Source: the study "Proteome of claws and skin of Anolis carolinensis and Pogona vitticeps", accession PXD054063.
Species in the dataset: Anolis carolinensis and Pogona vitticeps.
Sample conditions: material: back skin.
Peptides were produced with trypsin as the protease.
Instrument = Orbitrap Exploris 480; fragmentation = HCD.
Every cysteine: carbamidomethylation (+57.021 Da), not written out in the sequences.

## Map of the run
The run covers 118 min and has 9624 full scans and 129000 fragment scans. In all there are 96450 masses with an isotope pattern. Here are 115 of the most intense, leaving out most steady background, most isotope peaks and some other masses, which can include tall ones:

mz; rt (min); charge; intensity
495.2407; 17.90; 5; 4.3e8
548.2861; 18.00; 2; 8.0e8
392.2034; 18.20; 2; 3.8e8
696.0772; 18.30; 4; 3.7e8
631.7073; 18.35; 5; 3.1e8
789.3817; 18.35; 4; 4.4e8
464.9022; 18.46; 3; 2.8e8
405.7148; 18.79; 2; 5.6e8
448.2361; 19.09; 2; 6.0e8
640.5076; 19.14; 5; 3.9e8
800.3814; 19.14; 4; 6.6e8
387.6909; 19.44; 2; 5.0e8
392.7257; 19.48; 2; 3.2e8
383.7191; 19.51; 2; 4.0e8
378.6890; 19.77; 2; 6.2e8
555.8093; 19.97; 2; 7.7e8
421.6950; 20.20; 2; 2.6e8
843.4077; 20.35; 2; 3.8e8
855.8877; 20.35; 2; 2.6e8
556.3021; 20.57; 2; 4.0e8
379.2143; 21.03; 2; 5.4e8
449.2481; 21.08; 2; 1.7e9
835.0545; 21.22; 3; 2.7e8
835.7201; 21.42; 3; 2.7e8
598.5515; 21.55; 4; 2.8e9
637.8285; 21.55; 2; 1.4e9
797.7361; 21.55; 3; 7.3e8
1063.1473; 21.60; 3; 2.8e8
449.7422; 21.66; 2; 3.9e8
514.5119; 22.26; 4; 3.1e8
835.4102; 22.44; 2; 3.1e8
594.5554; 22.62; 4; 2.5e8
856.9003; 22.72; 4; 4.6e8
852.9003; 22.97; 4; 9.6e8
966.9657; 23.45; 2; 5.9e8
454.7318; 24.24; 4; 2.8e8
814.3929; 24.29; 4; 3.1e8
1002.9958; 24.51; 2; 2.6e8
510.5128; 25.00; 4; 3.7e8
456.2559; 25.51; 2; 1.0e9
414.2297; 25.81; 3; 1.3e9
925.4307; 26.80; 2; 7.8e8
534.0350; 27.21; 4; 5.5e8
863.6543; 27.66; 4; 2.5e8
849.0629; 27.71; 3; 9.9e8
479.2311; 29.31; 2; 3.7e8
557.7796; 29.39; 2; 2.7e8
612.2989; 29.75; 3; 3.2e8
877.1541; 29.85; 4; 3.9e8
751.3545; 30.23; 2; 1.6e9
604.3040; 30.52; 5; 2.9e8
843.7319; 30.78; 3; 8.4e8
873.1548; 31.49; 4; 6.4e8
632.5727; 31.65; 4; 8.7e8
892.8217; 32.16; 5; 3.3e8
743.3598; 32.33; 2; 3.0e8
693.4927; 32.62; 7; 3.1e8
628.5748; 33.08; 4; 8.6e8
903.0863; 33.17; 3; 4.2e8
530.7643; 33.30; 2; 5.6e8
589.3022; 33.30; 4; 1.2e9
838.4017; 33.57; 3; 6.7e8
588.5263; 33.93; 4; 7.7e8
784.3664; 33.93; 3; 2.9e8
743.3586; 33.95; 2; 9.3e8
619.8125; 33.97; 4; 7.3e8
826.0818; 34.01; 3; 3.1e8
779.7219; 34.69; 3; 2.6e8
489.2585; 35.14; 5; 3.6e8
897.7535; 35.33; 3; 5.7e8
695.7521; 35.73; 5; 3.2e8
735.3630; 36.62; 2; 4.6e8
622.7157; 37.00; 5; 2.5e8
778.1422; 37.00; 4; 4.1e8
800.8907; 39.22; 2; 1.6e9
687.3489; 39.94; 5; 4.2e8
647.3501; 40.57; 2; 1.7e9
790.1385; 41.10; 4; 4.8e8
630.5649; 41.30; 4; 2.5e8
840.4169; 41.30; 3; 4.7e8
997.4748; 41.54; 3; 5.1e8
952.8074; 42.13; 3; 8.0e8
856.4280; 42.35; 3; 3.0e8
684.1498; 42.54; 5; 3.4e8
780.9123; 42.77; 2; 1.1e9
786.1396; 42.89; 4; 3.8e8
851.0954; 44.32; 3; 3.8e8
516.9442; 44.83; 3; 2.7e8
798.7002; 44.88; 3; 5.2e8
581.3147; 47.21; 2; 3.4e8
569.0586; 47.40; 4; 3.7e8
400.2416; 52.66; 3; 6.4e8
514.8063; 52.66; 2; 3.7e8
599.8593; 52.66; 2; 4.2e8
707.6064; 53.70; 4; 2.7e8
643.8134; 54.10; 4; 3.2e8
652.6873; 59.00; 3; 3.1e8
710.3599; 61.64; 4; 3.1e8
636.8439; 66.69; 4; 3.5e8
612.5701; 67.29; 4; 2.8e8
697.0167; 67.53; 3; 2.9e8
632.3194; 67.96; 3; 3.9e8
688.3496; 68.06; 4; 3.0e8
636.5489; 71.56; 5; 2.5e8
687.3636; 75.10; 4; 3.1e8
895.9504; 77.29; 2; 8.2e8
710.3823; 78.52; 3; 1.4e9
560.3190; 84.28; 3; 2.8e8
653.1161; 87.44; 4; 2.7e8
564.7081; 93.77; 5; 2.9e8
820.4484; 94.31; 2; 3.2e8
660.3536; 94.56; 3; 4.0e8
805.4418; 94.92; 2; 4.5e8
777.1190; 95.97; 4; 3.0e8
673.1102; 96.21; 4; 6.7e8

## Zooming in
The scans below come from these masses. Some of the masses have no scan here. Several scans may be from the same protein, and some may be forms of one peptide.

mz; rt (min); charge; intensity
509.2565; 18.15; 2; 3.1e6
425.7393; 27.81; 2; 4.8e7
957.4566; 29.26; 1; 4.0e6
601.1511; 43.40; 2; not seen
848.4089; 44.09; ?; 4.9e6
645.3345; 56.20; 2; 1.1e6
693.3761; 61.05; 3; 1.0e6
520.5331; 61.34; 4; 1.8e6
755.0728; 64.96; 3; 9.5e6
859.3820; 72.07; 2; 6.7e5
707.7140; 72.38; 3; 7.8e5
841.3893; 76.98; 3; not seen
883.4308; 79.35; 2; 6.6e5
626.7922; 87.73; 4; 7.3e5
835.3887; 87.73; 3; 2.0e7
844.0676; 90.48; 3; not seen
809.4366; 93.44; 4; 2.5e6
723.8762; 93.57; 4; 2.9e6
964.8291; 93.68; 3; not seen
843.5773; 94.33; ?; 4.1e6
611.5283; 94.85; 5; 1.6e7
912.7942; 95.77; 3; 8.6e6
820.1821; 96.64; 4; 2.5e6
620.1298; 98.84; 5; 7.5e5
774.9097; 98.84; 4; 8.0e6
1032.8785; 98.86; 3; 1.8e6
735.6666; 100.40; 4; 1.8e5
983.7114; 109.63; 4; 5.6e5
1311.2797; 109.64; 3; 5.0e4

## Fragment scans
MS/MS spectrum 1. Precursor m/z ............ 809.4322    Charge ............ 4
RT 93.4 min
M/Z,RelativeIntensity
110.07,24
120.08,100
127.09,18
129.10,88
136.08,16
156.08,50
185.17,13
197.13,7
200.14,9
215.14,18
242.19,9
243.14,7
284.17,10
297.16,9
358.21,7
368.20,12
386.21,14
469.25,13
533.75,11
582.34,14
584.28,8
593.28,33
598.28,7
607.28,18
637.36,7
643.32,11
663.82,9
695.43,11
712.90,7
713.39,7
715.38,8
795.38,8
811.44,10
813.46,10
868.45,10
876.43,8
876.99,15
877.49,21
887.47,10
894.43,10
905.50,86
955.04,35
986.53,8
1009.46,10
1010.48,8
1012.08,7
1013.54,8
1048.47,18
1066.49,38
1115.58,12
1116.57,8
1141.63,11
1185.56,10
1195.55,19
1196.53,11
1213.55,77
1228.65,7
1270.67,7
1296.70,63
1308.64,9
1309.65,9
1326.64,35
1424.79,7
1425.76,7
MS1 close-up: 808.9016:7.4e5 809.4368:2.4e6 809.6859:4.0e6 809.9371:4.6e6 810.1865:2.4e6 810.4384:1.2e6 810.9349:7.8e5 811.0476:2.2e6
Best candidate: ELATQHDVDGFLVGGASLKPEFIDIINAKH, near certain
Protein: Triosephosphate isomerase (TPI1, A0A6J0UKQ9)
Fragment ions: 156.08 -> y1+, 284.17 -> y2+, 469.25 -> y4+, 582.34 -> y5+, 695.43 -> y6+, 1296.70 -> y11+, 1424.79 -> y12+, 712.90 -> y12++, 876.99 -> y16++, 905.50 -> y17++, 955.04 -> y18++, 243.14 -> b2+, 894.43 -> b8+, 1009.46 -> b9+, 1066.49 -> b10+, 533.75 -> b10++, 1213.55 -> b11+, 607.28 -> b11++, 1326.64 -> b12+, 663.82 -> b12++, 876.43 -> b8-H2O+, 1048.47 -> b10-H2O+, 1195.55 -> b11-H2O+, 1196.53 -> b11-NH3+, 598.28 -> b11-H2O++, 215.14 -> a2+, 1185.56 -> a11+, 200.14 -> int. AK, 242.19 -> int. LK, 110.07 -> imm H, 120.08 -> imm F, 877.49 -> y16++ iso1

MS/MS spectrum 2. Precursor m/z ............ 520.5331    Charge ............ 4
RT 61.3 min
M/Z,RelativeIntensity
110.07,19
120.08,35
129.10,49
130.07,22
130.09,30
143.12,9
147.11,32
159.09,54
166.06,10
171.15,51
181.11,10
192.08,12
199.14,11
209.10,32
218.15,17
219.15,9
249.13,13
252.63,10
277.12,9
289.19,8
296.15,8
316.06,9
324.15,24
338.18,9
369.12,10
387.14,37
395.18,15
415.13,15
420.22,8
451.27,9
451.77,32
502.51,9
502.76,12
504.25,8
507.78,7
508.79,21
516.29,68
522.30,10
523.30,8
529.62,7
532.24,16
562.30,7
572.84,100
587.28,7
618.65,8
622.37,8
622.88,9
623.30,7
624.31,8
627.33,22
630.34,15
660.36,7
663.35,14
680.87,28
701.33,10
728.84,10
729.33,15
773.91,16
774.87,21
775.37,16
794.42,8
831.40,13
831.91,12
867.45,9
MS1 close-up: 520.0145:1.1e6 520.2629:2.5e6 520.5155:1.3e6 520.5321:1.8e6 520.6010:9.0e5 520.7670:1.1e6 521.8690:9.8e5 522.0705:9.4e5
Best candidate: VVFEQTKAIADNVKDWSK as its M+1 isotope, toss-up
Protein: Triosephosphate isomerase (TPI1, A0A6J0UKQ9), if the peptide is right
Fragment ions: 147.11 -> y1+, 420.22 -> y3+, 663.35 -> y5+, 627.33 -> y16+++, 199.14 -> b2+, 508.79 -> b9++, 129.10 -> y1-H2O+, 130.09 -> y1-NH3+, 171.15 -> a2+, 504.25 -> int. VFEQ, 120.08 -> imm F, 159.09 -> imm W

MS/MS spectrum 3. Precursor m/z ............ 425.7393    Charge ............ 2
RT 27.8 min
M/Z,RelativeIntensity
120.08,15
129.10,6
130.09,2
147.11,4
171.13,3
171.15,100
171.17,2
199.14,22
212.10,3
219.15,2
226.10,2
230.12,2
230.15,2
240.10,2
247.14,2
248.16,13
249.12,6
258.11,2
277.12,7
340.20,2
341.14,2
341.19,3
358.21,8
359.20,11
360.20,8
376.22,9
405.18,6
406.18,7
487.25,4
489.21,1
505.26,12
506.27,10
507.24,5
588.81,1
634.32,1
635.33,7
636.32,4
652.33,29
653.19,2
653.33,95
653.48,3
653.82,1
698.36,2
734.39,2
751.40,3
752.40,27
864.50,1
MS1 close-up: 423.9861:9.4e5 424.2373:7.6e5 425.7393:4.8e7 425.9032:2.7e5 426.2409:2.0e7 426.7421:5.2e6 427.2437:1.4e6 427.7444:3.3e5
Best candidate: VVFEQTK, near certain
Protein: Triosephosphate isomerase (TPI1, A0A6J0UKQ9)
Fragment ions: 147.11 -> y1+, 248.16 -> y2+, 376.22 -> y3+, 505.26 -> y4+, 652.33 -> y5+, 751.40 -> y6+, 199.14 -> b2+, 129.10 -> y1-H2O+, 130.09 -> y1-NH3+, 230.15 -> y2-H2O+, 358.21 -> y3-H2O+, 487.25 -> y4-H2O+, 634.32 -> y5-H2O+, 171.15 -> a2+, 212.10 -> int. QT-H2O, 219.15 -> int. VF-CO, 230.12 -> int. QT, 240.10 -> int. EQ-H2O, 247.14 -> int. VF, 249.12 -> int. FE-CO, 258.11 -> int. EQ, 277.12 -> int. FE, 405.18 -> int. FEQ, 120.08 -> imm F

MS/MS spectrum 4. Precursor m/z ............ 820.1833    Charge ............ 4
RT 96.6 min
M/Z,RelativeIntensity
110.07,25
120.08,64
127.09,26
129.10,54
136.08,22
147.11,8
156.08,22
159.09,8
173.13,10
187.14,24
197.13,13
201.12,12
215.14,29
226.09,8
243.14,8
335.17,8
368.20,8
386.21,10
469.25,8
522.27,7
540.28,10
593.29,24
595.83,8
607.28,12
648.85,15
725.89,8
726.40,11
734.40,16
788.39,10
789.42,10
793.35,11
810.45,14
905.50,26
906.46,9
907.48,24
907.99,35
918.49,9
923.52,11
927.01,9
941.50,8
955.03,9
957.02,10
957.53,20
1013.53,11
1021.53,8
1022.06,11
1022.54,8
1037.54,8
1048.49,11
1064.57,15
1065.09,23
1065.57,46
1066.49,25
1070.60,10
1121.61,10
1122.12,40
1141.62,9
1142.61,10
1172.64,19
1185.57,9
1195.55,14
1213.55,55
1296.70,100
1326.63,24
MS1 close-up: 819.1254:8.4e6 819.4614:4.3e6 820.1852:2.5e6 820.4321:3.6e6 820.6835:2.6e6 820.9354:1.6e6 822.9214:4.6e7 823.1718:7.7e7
Best candidate: ELATQHDVDGFLVGGASLK(carb)PEFIDIINAKH, toss-up
Protein: Triosephosphate isomerase (TPI1, A0A6J0UKQ9), if the peptide is right
Fragment ions: 156.08 -> y1+, 469.25 -> y4+, 810.45 -> y7+, 923.52 -> y8+, 1070.60 -> y9+, 1296.70 -> y11+, 648.85 -> y11++, 734.40 -> y12++, 927.01 -> y17++, 243.14 -> b2+, 1066.49 -> b10+, 1213.55 -> b11+, 607.28 -> b11++, 1326.63 -> b12+, 725.89 -> y12-NH3++, 918.49 -> y17-NH3++, 1195.55 -> b11-H2O+, 215.14 -> a2+, 173.13 -> int. SL-CO, 201.12 -> int. SL, 110.07 -> imm H, 120.08 -> imm F

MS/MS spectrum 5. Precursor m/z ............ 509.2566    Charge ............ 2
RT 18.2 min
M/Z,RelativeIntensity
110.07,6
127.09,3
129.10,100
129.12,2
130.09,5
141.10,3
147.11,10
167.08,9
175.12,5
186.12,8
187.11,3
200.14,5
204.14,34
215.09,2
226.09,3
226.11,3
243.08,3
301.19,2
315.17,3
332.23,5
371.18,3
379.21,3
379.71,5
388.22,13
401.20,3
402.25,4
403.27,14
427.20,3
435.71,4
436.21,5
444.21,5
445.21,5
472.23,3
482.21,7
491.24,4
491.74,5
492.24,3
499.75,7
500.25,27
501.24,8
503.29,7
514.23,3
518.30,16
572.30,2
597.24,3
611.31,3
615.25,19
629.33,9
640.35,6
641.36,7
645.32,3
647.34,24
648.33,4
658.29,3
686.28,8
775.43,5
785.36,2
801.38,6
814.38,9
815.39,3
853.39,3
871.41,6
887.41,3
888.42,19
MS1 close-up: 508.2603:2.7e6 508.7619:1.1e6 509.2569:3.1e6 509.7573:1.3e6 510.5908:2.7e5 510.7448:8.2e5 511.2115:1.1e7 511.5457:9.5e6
Best candidate: (pyro)-QMKEDAKGK, near certain
Protein: Calglandulin (TNNC2, A0A6J0URS6)
Fragment ions: 147.11 -> y1+, 204.14 -> y2+, 332.23 -> y3+, 403.27 -> y4+, 518.30 -> y5+, 647.34 -> y6+, 775.43 -> y7+, 388.22 -> y7++, 243.08 -> b2+, 371.18 -> b3+, 615.25 -> b5+, 686.28 -> b6+, 814.38 -> b7+, 871.41 -> b8+, 436.21 -> b8++, 129.10 -> y1-H2O+, 130.09 -> y1-NH3+, 186.12 -> y2-H2O+, 187.11 -> y2-NH3+, 629.33 -> y6-H2O+, 315.17 -> y6-H2O++, 379.21 -> y7-H2O++, 379.71 -> y7-NH3++, 482.21 -> b4-H2O+, 597.24 -> b5-H2O+, 853.39 -> b8-H2O+, 427.20 -> b8-H2O++, 215.09 -> a2+, 658.29 -> a6+, 500.25 -> p-H2O++, 200.14 -> int. AK, 444.21 -> int. KEDA

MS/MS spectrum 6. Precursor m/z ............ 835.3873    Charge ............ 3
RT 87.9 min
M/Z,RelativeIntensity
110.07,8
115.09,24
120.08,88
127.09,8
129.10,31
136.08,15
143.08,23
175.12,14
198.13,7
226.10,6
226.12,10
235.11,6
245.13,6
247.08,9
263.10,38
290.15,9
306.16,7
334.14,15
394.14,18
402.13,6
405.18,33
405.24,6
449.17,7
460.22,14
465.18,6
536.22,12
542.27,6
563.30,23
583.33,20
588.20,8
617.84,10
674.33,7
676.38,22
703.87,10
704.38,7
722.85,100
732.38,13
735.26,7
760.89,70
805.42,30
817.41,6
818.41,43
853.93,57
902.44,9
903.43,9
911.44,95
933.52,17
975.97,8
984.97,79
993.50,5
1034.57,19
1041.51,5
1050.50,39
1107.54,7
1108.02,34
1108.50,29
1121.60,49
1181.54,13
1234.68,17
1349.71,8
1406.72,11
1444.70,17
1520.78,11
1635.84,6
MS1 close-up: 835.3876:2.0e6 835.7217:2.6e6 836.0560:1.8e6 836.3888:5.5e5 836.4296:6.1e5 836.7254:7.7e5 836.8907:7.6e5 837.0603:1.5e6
Best candidate: AAFDMFDADGGGDISTKELGTVMR, near certain
Protein: Calglandulin (TNNC2, A0A6J0URS6)
Fragment ions: 175.12 -> y1+, 306.16 -> y2+, 563.30 -> y5+, 676.38 -> y6+, 805.42 -> y7+, 933.52 -> y8+, 1034.57 -> y9+, 1121.60 -> y10+, 1234.68 -> y11+, 617.84 -> y11++, 1349.71 -> y12+, 1406.72 -> y13+, 703.87 -> y13++, 732.38 -> y14++, 1520.78 -> y15+, 760.89 -> y15++, 818.41 -> y16++, 853.93 -> y17++, 911.44 -> y18++, 984.97 -> y19++, 1050.50 -> y20++, 1108.02 -> y21++, 1181.54 -> y22++, 143.08 -> b2+, 290.15 -> b3+, 405.18 -> b4+, 536.22 -> b5+, 245.13 -> y4-NH3++, 902.44 -> y18-H2O++, 975.97 -> y19-H2O++, 115.09 -> a2+, 235.11 -> int. FD-CO, 247.08 -> int. DM, 263.10 -> int. FD, 334.14 -> int. AFD, 394.14 -> int. FDM, 449.17 -> int. FDAD, 465.18 -> int. AFDM, 120.08 -> imm F

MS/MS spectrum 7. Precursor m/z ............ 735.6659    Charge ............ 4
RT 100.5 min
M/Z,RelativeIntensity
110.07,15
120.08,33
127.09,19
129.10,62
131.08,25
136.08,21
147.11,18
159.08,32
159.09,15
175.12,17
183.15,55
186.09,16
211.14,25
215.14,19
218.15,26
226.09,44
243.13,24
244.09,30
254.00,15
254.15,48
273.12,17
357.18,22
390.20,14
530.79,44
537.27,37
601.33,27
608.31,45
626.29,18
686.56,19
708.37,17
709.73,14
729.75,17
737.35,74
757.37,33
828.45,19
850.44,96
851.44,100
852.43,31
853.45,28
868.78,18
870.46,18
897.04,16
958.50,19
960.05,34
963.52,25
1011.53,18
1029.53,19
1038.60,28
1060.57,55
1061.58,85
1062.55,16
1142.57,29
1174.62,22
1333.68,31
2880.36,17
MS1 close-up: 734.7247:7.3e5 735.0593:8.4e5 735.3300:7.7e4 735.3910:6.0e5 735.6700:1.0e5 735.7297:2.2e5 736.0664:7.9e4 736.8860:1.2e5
Best candidate: not identified

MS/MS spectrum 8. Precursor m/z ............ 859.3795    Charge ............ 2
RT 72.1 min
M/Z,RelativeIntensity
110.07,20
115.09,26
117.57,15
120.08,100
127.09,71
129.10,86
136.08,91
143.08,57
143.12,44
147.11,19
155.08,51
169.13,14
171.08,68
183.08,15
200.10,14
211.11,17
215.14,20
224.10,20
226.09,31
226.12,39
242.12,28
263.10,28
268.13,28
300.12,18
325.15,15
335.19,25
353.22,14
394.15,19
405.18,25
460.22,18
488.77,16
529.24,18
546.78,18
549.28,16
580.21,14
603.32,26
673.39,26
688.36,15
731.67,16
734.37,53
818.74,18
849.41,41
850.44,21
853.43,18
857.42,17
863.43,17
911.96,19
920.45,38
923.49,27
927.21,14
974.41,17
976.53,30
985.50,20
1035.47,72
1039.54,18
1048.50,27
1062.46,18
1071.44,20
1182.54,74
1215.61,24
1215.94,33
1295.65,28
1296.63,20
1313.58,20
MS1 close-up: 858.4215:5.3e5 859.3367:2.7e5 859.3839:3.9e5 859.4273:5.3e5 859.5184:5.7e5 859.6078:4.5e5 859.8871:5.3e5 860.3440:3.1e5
Against scan 6, the neutral mass is about 786.40 Da lighter. Shared peaks include that scan's b2+ and b4+. Shifted by that mass: that scan's y10+ to 335.19 (y3+ here), y15+ to 734.37 (y8+ here).
Best candidate: AAFDMFDADGGGDISTK, near certain
Protein: Calglandulin (TNNC2, A0A6J0URS6)
Fragment ions: 147.11 -> y1+, 335.19 -> y3+, 734.37 -> y8+, 849.41 -> y9+, 920.45 -> y10+, 1035.47 -> y11+, 1182.54 -> y12+, 1313.58 -> y13+, 143.08 -> b2+, 405.18 -> b4+, 129.10 -> y1-H2O+, 115.09 -> a2+, 394.15 -> int. FDM, 120.08 -> imm F

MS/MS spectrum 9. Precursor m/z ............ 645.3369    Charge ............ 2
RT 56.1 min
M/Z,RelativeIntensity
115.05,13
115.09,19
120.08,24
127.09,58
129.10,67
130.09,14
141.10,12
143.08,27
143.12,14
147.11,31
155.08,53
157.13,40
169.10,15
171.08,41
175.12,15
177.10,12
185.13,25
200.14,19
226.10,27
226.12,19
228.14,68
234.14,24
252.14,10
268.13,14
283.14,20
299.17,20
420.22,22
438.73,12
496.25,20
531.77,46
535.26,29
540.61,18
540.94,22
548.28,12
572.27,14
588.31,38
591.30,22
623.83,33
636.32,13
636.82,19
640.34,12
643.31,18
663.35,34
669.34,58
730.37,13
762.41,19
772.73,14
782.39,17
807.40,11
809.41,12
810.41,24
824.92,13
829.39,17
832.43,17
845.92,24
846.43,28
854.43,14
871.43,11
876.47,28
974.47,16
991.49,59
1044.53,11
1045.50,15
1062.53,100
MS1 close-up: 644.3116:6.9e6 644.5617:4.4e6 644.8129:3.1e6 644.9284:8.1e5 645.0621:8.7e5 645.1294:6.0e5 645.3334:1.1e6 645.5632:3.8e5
Best candidate: (carb)-AIADNVKDWSK, very likely
Protein: Triosephosphate isomerase (TPI1, A0A6J0UKQ9)
Fragment ions: 147.11 -> y1+, 234.14 -> y2+, 420.22 -> y3+, 535.26 -> y4+, 663.35 -> y5+, 762.41 -> y6+, 876.47 -> y7+, 438.73 -> y7++, 991.49 -> y8+, 496.25 -> y8++, 1062.53 -> y9+, 531.77 -> y9++, 588.31 -> y10++, 115.05 -> b1+, 228.14 -> b2+, 299.17 -> b3+, 572.27 -> b10++, 129.10 -> y1-H2O+, 130.09 -> y1-NH3+, 974.47 -> y8-NH3+, 1044.53 -> y9-H2O+, 1045.50 -> y9-NH3+, 200.14 -> a2+, 636.32 -> p-H2O++, 636.82 -> p-NH3++, 157.13 -> int. IA-CO, 185.13 -> int. IA

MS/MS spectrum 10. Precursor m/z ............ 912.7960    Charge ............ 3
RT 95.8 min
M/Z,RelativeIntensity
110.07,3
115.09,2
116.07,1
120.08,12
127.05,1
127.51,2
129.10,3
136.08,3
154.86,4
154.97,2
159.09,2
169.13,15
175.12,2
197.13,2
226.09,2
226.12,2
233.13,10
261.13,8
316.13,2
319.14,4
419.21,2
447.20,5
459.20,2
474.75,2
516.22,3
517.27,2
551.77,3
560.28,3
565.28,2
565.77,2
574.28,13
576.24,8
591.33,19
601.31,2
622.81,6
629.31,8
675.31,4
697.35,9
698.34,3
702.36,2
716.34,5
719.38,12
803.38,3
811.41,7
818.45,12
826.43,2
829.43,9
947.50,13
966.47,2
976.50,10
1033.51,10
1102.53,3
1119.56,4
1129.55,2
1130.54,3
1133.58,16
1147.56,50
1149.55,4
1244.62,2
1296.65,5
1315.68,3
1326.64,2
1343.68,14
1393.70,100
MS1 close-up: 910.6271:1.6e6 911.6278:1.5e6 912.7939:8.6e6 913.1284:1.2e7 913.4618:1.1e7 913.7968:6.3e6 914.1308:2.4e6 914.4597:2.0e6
Best candidate: ASYHGISLFGNPVPYWEVQPATFR, near certain
Protein: Biglycan (BGN, A0A6J0TRD6)
Fragment ions: 175.12 -> y1+, 591.33 -> y5+, 719.38 -> y6+, 818.45 -> y7+, 947.50 -> y8+, 1133.58 -> y9+, 1296.65 -> y10+, 1393.70 -> y11+, 697.35 -> y11++, 459.20 -> b4+, 516.22 -> b5+, 629.31 -> b6+, 716.34 -> b7+, 829.43 -> b8+, 976.50 -> b9+, 1033.51 -> b10+, 517.27 -> b10++, 1147.56 -> b11+, 574.28 -> b11++, 1244.62 -> b12+, 622.81 -> b12++, 1343.68 -> b13+, 702.36 -> y6-NH3+, 698.34 -> b7-H2O+, 811.41 -> b8-H2O+, 1129.55 -> b11-H2O+, 1130.54 -> b11-NH3+, 565.28 -> b11-H2O++, 565.77 -> b11-NH3++, 1326.64 -> b13-NH3+, 601.31 -> a6+, 1119.56 -> a11+, 1315.68 -> a13+, 169.13 -> int. PV-CO, 197.13 -> int. PV, 226.12 -> int. QP, 233.13 -> int. PY-CO, 261.13 -> int. PY, 316.13 -> int. WE, 319.14 -> int. FGN, 447.20 -> int. PYW, 576.24 -> int. PYWE, 675.31 -> int. PYWEV, 803.38 -> int. PYWEVQ, 110.07 -> imm H, 120.08 -> imm F, 136.08 -> imm Y, 159.09 -> imm W

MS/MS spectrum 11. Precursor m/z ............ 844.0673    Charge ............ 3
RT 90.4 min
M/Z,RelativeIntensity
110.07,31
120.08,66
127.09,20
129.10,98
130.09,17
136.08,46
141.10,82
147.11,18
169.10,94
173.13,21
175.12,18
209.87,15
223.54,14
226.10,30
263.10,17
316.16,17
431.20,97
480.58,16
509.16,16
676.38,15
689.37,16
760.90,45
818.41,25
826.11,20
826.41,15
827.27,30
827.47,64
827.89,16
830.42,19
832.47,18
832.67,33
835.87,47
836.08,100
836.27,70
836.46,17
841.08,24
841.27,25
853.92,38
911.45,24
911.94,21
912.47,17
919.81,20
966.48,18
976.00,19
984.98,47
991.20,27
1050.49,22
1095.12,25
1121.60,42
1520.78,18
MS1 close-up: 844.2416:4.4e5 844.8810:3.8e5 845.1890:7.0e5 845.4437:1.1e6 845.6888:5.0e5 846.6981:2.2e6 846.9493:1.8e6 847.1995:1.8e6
Best candidate: (+26)-AAFDMFDADGGGDISTKELGTVMR, long shot
Protein: Calglandulin (TNNC2, A0A6J0URS6), if the peptide is right
Fragment ions: 175.12 -> y1+, 676.38 -> y6+, 1121.60 -> y10+, 1520.78 -> y15+, 760.90 -> y15++, 818.41 -> y16++, 853.92 -> y17++, 911.45 -> y18++, 984.98 -> y19++, 1050.49 -> y20++, 169.10 -> b2+, 316.16 -> b3+, 431.20 -> b4+, 141.10 -> a2+, 120.08 -> imm F

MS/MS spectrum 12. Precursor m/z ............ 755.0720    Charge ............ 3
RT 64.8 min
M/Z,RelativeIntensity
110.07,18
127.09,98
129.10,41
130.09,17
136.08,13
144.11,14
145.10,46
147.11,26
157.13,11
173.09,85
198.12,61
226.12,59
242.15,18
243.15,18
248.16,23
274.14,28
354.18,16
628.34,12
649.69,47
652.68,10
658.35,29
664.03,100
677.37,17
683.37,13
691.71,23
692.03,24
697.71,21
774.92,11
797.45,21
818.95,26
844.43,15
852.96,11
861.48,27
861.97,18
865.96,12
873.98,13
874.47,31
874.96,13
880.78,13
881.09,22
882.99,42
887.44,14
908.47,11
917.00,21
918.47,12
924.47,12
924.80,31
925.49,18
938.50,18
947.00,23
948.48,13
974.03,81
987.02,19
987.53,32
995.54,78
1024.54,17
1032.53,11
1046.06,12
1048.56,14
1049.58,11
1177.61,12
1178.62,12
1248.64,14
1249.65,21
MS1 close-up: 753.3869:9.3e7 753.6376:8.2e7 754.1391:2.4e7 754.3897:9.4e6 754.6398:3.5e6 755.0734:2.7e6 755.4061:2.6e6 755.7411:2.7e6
Best candidate: unassigned

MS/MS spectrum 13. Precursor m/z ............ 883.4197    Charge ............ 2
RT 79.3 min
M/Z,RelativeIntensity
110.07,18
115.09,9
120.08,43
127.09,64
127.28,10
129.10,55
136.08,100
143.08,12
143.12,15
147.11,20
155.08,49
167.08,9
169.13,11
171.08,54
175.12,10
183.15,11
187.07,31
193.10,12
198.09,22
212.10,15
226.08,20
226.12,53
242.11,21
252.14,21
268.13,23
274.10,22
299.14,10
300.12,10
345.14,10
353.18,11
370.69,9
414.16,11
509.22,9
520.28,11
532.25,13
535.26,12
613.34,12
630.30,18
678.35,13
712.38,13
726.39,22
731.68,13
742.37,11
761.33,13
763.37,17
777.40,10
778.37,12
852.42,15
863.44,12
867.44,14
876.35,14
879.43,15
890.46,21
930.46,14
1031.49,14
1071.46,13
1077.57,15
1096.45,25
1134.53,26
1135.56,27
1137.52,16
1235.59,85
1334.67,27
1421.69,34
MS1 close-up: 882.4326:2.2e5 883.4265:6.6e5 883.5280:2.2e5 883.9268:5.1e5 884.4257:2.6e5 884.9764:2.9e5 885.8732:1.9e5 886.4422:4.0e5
Best candidate: ASGESVTDEEIQELMK, very likely
Protein: Calglandulin (TNNC2, A0A6J0URS6)
Fragment ions: 147.11 -> y1+, 520.28 -> y4+, 890.46 -> y7+, 1134.53 -> y9+, 1235.59 -> y10+, 1334.67 -> y11+, 1421.69 -> y12+, 345.14 -> b4+, 876.35 -> b9+, 129.10 -> y1-H2O+, 198.09 -> b3-H2O+, 414.16 -> b5-H2O+, 274.10 -> int. SGE

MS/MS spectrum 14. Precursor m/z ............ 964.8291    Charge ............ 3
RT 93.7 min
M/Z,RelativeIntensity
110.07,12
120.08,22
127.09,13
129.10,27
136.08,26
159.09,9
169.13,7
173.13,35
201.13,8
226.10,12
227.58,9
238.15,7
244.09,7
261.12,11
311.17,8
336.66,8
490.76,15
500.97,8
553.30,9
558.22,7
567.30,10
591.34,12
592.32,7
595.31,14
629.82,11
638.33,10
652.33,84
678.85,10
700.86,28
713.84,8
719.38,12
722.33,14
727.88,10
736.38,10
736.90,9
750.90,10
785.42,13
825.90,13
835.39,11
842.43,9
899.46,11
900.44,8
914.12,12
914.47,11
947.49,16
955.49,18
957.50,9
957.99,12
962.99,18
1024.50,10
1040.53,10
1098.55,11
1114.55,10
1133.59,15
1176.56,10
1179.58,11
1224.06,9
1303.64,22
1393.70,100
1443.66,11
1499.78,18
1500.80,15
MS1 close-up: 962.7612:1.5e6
Compared with scan 10, this peptide measures about 156.10 Da heavier. Shared peaks include that scan's y6+, y8+, y9+ and y11+. Moved by the same mass, divided by the ion's charge: that scan's b6+ to 785.42 (b7+ here), b10++ to 595.31 (b11++ here), b11+ to 1303.64 (b12+ here), b11++ to 652.33 (b12++ here), b12++ to 700.86 (b13++ here).
Best candidate: RASYHGISLFGNPVPYWEVQPATFR, very likely
Protein: Biglycan (BGN, A0A6J0TRD6)
Fragment ions: 719.38 -> y6+, 947.49 -> y8+, 1133.59 -> y9+, 567.30 -> y9++, 1393.70 -> y11+, 336.66 -> b6++, 785.42 -> b7+, 595.31 -> b11++, 1303.64 -> b12+, 652.33 -> b12++, 700.86 -> b13++, 1499.78 -> b14+, 173.13 -> int. IS-CO, 201.13 -> int. IS, 261.12 -> int. PY, 311.17 -> int. NPV, 110.07 -> imm H, 120.08 -> imm F, 136.08 -> imm Y, 159.09 -> imm W

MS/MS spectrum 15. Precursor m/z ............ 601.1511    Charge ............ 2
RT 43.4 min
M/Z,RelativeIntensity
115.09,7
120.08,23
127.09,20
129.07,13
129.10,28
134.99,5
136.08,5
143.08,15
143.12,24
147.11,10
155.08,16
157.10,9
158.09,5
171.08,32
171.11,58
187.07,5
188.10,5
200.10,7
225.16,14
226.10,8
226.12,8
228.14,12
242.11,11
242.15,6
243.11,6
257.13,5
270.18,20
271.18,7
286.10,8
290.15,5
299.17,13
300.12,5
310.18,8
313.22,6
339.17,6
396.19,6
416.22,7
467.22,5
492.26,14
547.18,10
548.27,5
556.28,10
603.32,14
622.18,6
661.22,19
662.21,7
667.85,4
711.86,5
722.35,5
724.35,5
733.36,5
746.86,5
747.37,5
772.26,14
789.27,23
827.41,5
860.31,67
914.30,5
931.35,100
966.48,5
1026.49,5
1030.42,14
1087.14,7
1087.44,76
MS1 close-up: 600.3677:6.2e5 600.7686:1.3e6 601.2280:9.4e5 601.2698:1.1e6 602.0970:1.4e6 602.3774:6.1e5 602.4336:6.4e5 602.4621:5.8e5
Best candidate: no peptide assigned

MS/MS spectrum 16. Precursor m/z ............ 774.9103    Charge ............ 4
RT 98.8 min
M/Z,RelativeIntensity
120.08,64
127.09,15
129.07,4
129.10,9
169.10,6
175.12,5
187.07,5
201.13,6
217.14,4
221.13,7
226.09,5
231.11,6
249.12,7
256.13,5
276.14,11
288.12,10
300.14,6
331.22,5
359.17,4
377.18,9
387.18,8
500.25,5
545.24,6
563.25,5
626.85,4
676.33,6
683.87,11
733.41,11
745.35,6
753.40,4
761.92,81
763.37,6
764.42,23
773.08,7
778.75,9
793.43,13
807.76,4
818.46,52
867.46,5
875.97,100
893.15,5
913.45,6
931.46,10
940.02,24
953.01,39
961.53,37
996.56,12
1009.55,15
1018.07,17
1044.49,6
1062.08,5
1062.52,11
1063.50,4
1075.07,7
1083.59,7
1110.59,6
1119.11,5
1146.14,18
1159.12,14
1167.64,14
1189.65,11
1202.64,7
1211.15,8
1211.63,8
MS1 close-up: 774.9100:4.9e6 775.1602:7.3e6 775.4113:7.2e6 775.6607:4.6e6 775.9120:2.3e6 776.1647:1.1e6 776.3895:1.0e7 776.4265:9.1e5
Best candidate: GAFTGEISPAMIK(carb)DIGVNWVILGHSERR, very likely
Protein: Triosephosphate isomerase (TPI1, A0A6J0UKQ9)
Fragment ions: 175.12 -> y1+, 331.22 -> y2+, 626.85 -> y10++, 683.87 -> y11++, 733.41 -> y12++, 761.92 -> y13++, 818.46 -> y14++, 875.97 -> y15++, 961.53 -> y16++, 1018.07 -> y17++, 1083.59 -> y18++, 1119.11 -> y19++, 1167.64 -> y20++, 778.75 -> y20+++, 1211.15 -> y21++, 807.76 -> y21+++, 129.07 -> b2+, 276.14 -> b3+, 377.18 -> b4+, 563.25 -> b6+, 676.33 -> b7+, 763.37 -> b8+, 931.46 -> b10+, 753.40 -> y13-NH3++, 867.46 -> y15-NH3++, 953.01 -> y16-NH3++, 1009.55 -> y17-NH3++, 1075.07 -> y18-NH3++, 1110.59 -> y19-NH3++, 1159.12 -> y20-NH3++, 1202.64 -> y21-NH3++, 359.17 -> b4-H2O+, 545.24 -> b6-H2O+, 745.35 -> b8-H2O+, 913.45 -> b10-H2O+, 1044.49 -> b11-H2O+, 169.10 -> int. PA, 187.07 -> int. GE, 201.13 -> int. IS, 221.13 -> int. FT-CO, 231.11 -> int. FT-H2O, 249.12 -> int. FT, 256.13 -> int. SPA, 288.12 -> int. TGE, 300.14 -> int. PAM, 120.08 -> imm F

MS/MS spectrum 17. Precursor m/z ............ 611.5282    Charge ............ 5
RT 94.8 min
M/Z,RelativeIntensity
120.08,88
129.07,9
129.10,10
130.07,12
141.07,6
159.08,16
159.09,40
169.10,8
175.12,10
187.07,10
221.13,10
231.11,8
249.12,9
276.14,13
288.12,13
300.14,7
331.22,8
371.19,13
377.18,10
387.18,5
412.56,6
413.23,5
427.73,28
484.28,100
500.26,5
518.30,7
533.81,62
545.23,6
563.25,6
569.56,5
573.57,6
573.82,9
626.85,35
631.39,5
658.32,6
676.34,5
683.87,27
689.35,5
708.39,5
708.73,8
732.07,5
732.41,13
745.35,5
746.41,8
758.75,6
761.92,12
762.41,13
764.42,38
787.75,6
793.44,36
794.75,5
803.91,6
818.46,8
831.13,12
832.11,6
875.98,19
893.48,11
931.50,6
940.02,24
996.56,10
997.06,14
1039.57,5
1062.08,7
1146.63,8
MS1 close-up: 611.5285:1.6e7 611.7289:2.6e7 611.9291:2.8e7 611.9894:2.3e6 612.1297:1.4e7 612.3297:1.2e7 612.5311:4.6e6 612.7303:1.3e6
Against scan 16, this peptide measures about 43.01 Da lighter. The peaks in common include that scan's b7+, y1+, y2+, y10++, y11++, y13++, y14++ and y15++. Moved by the same mass, divided by the ion's charge: scan 16's y16++ to 940.02, y17++ to 996.56, y18++ to 1062.08, y20+++ to 764.42, y21+++ to 793.44.
Best candidate: GAFTGEISPAMIKDIGVNWVILGHSERR, near certain
Protein: Triosephosphate isomerase (TPI1, A0A6J0UKQ9)
Fragment ions: 175.12 -> y1+, 331.22 -> y2+, 371.19 -> y6++, 427.73 -> y7++, 484.28 -> y8++, 533.81 -> y9++, 626.85 -> y10++, 683.87 -> y11++, 761.92 -> y13++, 818.46 -> y14++, 875.98 -> y15++, 940.02 -> y16++, 996.56 -> y17++, 1062.08 -> y18++, 708.39 -> y18+++, 732.07 -> y19+++, 764.42 -> y20+++, 793.44 -> y21+++, 831.13 -> y22+++, 129.07 -> b2+, 276.14 -> b3+, 377.18 -> b4+, 563.25 -> b6+, 676.34 -> b7+, 931.50 -> y16-NH3++, 545.23 -> b6-H2O+, 658.32 -> b7-H2O+, 745.35 -> b8-H2O+, 141.07 -> int. TG-H2O, 159.08 -> int. TG, 169.10 -> int. PA, 187.07 -> int. GE, 221.13 -> int. FT-CO, 231.11 -> int. FT-H2O, 249.12 -> int. FT, 288.12 -> int. TGE, 300.14 -> int. PAM, 413.23 -> int. PAMI, 120.08 -> imm F, 159.09 -> imm W, 708.73 -> y18+++ iso1, 732.41 -> y19+++ iso1, 997.06 -> y17++ iso1

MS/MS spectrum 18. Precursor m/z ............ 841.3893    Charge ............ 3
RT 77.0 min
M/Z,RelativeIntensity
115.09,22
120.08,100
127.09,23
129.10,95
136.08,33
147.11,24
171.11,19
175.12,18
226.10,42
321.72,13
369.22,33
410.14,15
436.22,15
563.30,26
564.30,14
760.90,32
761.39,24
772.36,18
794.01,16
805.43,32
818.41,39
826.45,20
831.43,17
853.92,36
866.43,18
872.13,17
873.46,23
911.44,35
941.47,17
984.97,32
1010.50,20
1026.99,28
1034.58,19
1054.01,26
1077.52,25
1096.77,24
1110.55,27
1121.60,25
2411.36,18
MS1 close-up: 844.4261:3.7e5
Best candidate: AAFDM(ox)FDADGGGDISTKELGTVMR as its M+2 isotope, very likely
Protein: Calglandulin (TNNC2, A0A6J0URS6)
Fragment ions: 175.12 -> y1+, 563.30 -> y5+, 805.43 -> y7+, 1034.58 -> y9+, 1121.60 -> y10+, 760.90 -> y15++, 818.41 -> y16++, 853.92 -> y17++, 911.44 -> y18++, 984.97 -> y19++, 115.09 -> a2+, 410.14 -> int. FDM(ox), 120.08 -> imm F

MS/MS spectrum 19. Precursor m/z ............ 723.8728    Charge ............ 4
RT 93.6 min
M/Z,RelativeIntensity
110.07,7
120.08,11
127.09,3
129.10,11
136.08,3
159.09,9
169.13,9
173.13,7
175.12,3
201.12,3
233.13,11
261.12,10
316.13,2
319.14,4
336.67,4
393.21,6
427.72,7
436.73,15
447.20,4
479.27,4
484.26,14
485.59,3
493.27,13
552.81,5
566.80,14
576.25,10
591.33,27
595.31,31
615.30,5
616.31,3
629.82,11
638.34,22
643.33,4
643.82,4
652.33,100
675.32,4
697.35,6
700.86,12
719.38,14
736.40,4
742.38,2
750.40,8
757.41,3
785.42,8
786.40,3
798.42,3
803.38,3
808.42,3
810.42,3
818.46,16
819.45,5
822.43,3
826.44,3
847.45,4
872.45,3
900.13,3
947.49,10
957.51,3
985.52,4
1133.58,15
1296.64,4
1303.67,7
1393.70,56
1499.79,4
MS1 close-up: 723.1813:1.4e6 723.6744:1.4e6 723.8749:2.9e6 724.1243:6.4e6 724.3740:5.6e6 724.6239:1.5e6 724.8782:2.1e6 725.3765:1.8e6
Same neutral mass as scan 14, at another charge and at about the same time. The peaks in common include scan 14's b12+, b12++, b13++, b14+, y6+, y8+, y9+ and y11+.
Best candidate: RASYHGISLFGNPVPYWEVQPATFR, near certain
Protein: Biglycan (BGN, A0A6J0TRD6)
Fragment ions: 175.12 -> y1+, 591.33 -> y5+, 719.38 -> y6+, 818.46 -> y7+, 947.49 -> y8+, 1133.58 -> y9+, 1296.64 -> y10+, 1393.70 -> y11+, 697.35 -> y11++, 615.30 -> b5+, 336.67 -> b6++, 785.42 -> b7+, 393.21 -> b7++, 872.45 -> b8+, 436.73 -> b8++, 985.52 -> b9+, 493.27 -> b9++, 566.80 -> b10++, 595.31 -> b11++, 1303.67 -> b12+, 652.33 -> b12++, 700.86 -> b13++, 1499.79 -> b14+, 750.40 -> b14++, 786.40 -> y13-H2O++, 427.72 -> b8-H2O++, 484.26 -> b9-H2O++, 643.33 -> b12-H2O++, 643.82 -> b12-NH3++, 173.13 -> int. IS-CO, 201.12 -> int. IS, 233.13 -> int. PY-CO, 261.12 -> int. PY, 316.13 -> int. WE, 319.14 -> int. FGN, 447.20 -> int. PYW, 576.25 -> int. PYWE, 675.32 -> int. PYWEV, 110.07 -> imm H, 120.08 -> imm F, 136.08 -> imm Y, 159.09 -> imm W

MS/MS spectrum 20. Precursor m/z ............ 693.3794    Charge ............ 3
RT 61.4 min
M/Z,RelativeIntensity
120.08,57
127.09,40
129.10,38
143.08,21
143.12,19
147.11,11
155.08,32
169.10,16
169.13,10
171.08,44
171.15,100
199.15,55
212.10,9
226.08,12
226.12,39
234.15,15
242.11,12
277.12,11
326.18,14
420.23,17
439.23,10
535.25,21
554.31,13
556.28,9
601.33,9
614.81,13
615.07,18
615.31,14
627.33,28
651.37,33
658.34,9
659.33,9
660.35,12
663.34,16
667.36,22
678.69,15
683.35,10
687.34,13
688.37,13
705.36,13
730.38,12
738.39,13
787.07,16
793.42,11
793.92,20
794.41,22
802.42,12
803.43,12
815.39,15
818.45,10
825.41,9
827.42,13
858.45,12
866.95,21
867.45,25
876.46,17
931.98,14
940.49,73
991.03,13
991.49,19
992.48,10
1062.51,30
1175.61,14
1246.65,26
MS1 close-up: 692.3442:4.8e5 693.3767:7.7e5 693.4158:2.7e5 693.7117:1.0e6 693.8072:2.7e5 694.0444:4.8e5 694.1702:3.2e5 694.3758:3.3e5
Against scan 9, the neutral mass is about 788.46 Da heavier. Recurring here: scan 9's y1+, y2+, y3+, y4+, y5+, y7+, y8+ and y9+.
Best candidate: VVFEQTKAIADNVKDWSK, very likely
Protein: Triosephosphate isomerase (TPI1, A0A6J0UKQ9)
Fragment ions: 147.11 -> y1+, 234.15 -> y2+, 420.23 -> y3+, 535.25 -> y4+, 663.34 -> y5+, 876.46 -> y7+, 991.49 -> y8+, 1062.51 -> y9+, 1175.61 -> y10+, 1246.65 -> y11+, 738.39 -> y13++, 802.42 -> y14++, 866.95 -> y15++, 940.49 -> y16++, 627.33 -> y16+++, 660.35 -> y17+++, 199.15 -> b2+, 129.10 -> y1-H2O+, 858.45 -> y7-H2O+, 614.81 -> y11-H2O++, 615.31 -> y11-NH3++, 793.42 -> y14-H2O++, 793.92 -> y14-NH3++, 931.98 -> y16-NH3++, 687.34 -> b6-NH3+, 171.15 -> a2+, 277.12 -> int. FE, 120.08 -> imm F, 794.41 -> y14-NH3++ iso1, 867.45 -> y15++ iso1

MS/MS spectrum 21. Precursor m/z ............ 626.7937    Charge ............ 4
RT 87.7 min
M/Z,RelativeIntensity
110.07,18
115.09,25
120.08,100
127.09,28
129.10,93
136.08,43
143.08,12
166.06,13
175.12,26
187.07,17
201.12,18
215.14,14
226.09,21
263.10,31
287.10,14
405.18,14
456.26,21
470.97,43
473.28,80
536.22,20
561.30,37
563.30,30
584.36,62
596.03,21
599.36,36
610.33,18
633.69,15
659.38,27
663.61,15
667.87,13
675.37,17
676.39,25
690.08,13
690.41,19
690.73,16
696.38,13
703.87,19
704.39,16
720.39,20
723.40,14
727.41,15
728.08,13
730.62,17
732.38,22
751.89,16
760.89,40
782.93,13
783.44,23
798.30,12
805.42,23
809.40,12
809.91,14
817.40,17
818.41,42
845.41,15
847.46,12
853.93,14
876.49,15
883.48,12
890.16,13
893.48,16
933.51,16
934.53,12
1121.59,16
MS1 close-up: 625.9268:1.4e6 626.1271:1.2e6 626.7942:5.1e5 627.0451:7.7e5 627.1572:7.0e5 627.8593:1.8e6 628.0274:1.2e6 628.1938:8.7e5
Same neutral mass as scan 6, in a different charge state and at about the same time. The peaks in common include that scan's y7+, y8+, y10+, y13++, y14++, y15++, y16++ and y17++.
Best candidate: AAFDMFDADGGGDISTKELGTVMR, near certain
Protein: Calglandulin (TNNC2, A0A6J0URS6)
Fragment ions: 175.12 -> y1+, 563.30 -> y5+, 676.39 -> y6+, 805.42 -> y7+, 933.51 -> y8+, 1121.59 -> y10+, 561.30 -> y10++, 675.37 -> y12++, 703.87 -> y13++, 732.38 -> y14++, 760.89 -> y15++, 818.41 -> y16++, 853.93 -> y17++, 143.08 -> b2+, 405.18 -> b4+, 536.22 -> b5+, 798.30 -> b7+, 751.89 -> y15-H2O++, 809.40 -> y16-H2O++, 809.91 -> y16-NH3++, 845.41 -> y17-NH3++, 115.09 -> a2+, 287.10 -> int. DGGG, 120.08 -> imm F

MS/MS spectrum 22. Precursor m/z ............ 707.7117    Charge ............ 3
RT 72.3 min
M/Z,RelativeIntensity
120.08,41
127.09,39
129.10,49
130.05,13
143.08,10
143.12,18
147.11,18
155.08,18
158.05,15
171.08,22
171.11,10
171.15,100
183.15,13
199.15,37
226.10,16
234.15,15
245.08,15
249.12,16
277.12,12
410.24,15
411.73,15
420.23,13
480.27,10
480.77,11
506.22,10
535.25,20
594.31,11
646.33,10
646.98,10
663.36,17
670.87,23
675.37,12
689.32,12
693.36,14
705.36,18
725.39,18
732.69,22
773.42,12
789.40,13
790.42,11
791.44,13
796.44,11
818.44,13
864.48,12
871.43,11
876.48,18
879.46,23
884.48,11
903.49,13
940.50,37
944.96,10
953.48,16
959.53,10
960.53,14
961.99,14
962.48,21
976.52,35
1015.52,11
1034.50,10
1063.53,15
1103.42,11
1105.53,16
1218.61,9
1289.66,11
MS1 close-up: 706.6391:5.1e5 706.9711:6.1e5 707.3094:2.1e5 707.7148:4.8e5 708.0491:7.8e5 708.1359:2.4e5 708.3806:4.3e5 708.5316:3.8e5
Compared with scan 20, the neutral mass is about 43.00 Da heavier. Shared peaks include that scan's b2+, y1+, y2+, y3+ and y4+. Moved by the same mass, divided by the ion's charge: that scan's y8+ to 1034.50, y9+ to 1105.53, y10+ to 1218.61, y11+ to 1289.66, y16++ to 961.99.
Best candidate: VVFEQTKAIADNVK(carb)DWSK, toss-up
Protein: Triosephosphate isomerase (TPI1, A0A6J0UKQ9), if the peptide is right
Fragment ions: 147.11 -> y1+, 234.15 -> y2+, 420.23 -> y3+, 535.25 -> y4+, 1034.50 -> y8+, 1105.53 -> y9+, 1218.61 -> y10+, 1289.66 -> y11+, 961.99 -> y16++, 199.15 -> b2+, 903.49 -> b8+, 129.10 -> y1-H2O+, 689.32 -> y5-NH3+, 953.48 -> y16-NH3++, 171.15 -> a2+, 506.22 -> int. FEQT, 120.08 -> imm F

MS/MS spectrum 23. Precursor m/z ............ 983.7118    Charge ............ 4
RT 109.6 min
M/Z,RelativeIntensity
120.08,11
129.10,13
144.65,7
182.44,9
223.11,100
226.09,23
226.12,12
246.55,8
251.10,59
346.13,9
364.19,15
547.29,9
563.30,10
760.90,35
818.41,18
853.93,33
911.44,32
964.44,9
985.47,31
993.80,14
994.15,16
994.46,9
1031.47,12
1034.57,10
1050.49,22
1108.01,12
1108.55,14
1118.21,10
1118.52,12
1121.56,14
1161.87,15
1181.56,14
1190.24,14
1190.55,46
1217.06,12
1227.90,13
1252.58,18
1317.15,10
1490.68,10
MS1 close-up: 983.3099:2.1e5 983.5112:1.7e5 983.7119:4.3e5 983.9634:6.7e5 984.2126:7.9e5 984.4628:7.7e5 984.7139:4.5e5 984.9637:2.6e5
Compared with scan 21, the neutral mass is about 1427.67 Da heavier. Shared peaks include that scan's y5+, y15++, y16++ and y17++.
Best candidate: SYLSEEMIAEFKAAFDMFDADGGGDISTKELGTVMR, very likely
Protein: Calglandulin (TNNC2, A0A6J0URS6)
Fragment ions: 563.30 -> y5+, 1034.57 -> y9+, 760.90 -> y15++, 818.41 -> y16++, 853.93 -> y17++, 911.44 -> y18++, 1050.49 -> y20++, 1108.01 -> y21++, 1181.56 -> y22++, 1217.06 -> y23++, 1252.58 -> y24++, 993.80 -> y28+++, 1118.21 -> y31+++, 1227.90 -> y34+++, 251.10 -> b2+, 364.19 -> b3+, 223.11 -> a2+, 346.13 -> int. SEE, 120.08 -> imm F

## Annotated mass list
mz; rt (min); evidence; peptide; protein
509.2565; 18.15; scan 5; (pyro)-QMKEDAKGK; TNNC2
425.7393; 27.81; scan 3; VVFEQTK; TPI1
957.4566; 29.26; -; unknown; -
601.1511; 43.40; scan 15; unknown; -
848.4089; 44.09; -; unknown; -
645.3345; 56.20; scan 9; (carb)-AIADNVKDWSK; TPI1
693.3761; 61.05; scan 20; VVFEQTKAIADNVKDWSK; TPI1
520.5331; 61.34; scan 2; VVFEQTKAIADNVKDWSK as its M+1 isotope (uncertain); TPI1, if the peptide is right
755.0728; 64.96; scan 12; unknown; -
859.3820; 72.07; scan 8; AAFDMFDADGGGDISTK; TNNC2
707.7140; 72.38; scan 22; VVFEQTKAIADNVK(carb)DWSK (uncertain); TPI1, if the peptide is right
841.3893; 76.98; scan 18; AAFDM(ox)FDADGGGDISTKELGTVMR as its M+2 isotope; TNNC2
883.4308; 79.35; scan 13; ASGESVTDEEIQELMK; TNNC2
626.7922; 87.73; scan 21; AAFDMFDADGGGDISTKELGTVMR; TNNC2
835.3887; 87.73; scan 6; AAFDMFDADGGGDISTKELGTVMR; TNNC2
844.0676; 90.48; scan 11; (+26)-AAFDMFDADGGGDISTKELGTVMR (only a guess); TNNC2, if the peptide is right
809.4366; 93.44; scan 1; ELATQHDVDGFLVGGASLKPEFIDIINAKH; TPI1
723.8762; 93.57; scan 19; RASYHGISLFGNPVPYWEVQPATFR; BGN
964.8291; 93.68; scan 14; RASYHGISLFGNPVPYWEVQPATFR; BGN
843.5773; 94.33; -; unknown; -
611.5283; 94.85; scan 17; GAFTGEISPAMIKDIGVNWVILGHSERR; TPI1
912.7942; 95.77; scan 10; ASYHGISLFGNPVPYWEVQPATFR; BGN
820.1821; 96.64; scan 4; ELATQHDVDGFLVGGASLK(carb)PEFIDIINAKH (only a guess); TPI1, if the peptide is right
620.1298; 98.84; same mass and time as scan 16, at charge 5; GAFTGEISPAMIK(carb)DIGVNWVILGHSERR; TPI1
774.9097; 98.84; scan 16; GAFTGEISPAMIK(carb)DIGVNWVILGHSERR; TPI1
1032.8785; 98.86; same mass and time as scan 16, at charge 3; GAFTGEISPAMIK(carb)DIGVNWVILGHSERR; TPI1
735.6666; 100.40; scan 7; unknown; -
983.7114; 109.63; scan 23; SYLSEEMIAEFKAAFDMFDADGGGDISTKELGTVMR; TNNC2
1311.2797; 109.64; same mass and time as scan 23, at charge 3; SYLSEEMIAEFKAAFDMFDADGGGDISTKELGTVMR; TNNC2

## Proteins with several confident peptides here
- Scans 1, 3, 9, 16, 17 and 20: 5 peptides of Triosephosphate isomerase (TPI1, A0A6J0UKQ9). These scans cover residues 72-99, 142-159 and 219-248 of its 248 residues. Scans 2, 4 and 22 may belong here too.
- Scans 5, 6, 8, 13, 18, 21 and 23: 5 peptides of Calglandulin (TNNC2, A0A6J0URS6). These scans cover residues 87-122, 160-168 and 199-214 of its 237 residues. Scan 11 may belong here too.
- Scans 10, 14 and 19: 2 peptides of Biglycan (BGN, A0A6J0TRD6). These scans cover residues 330-354 of its 369 residues.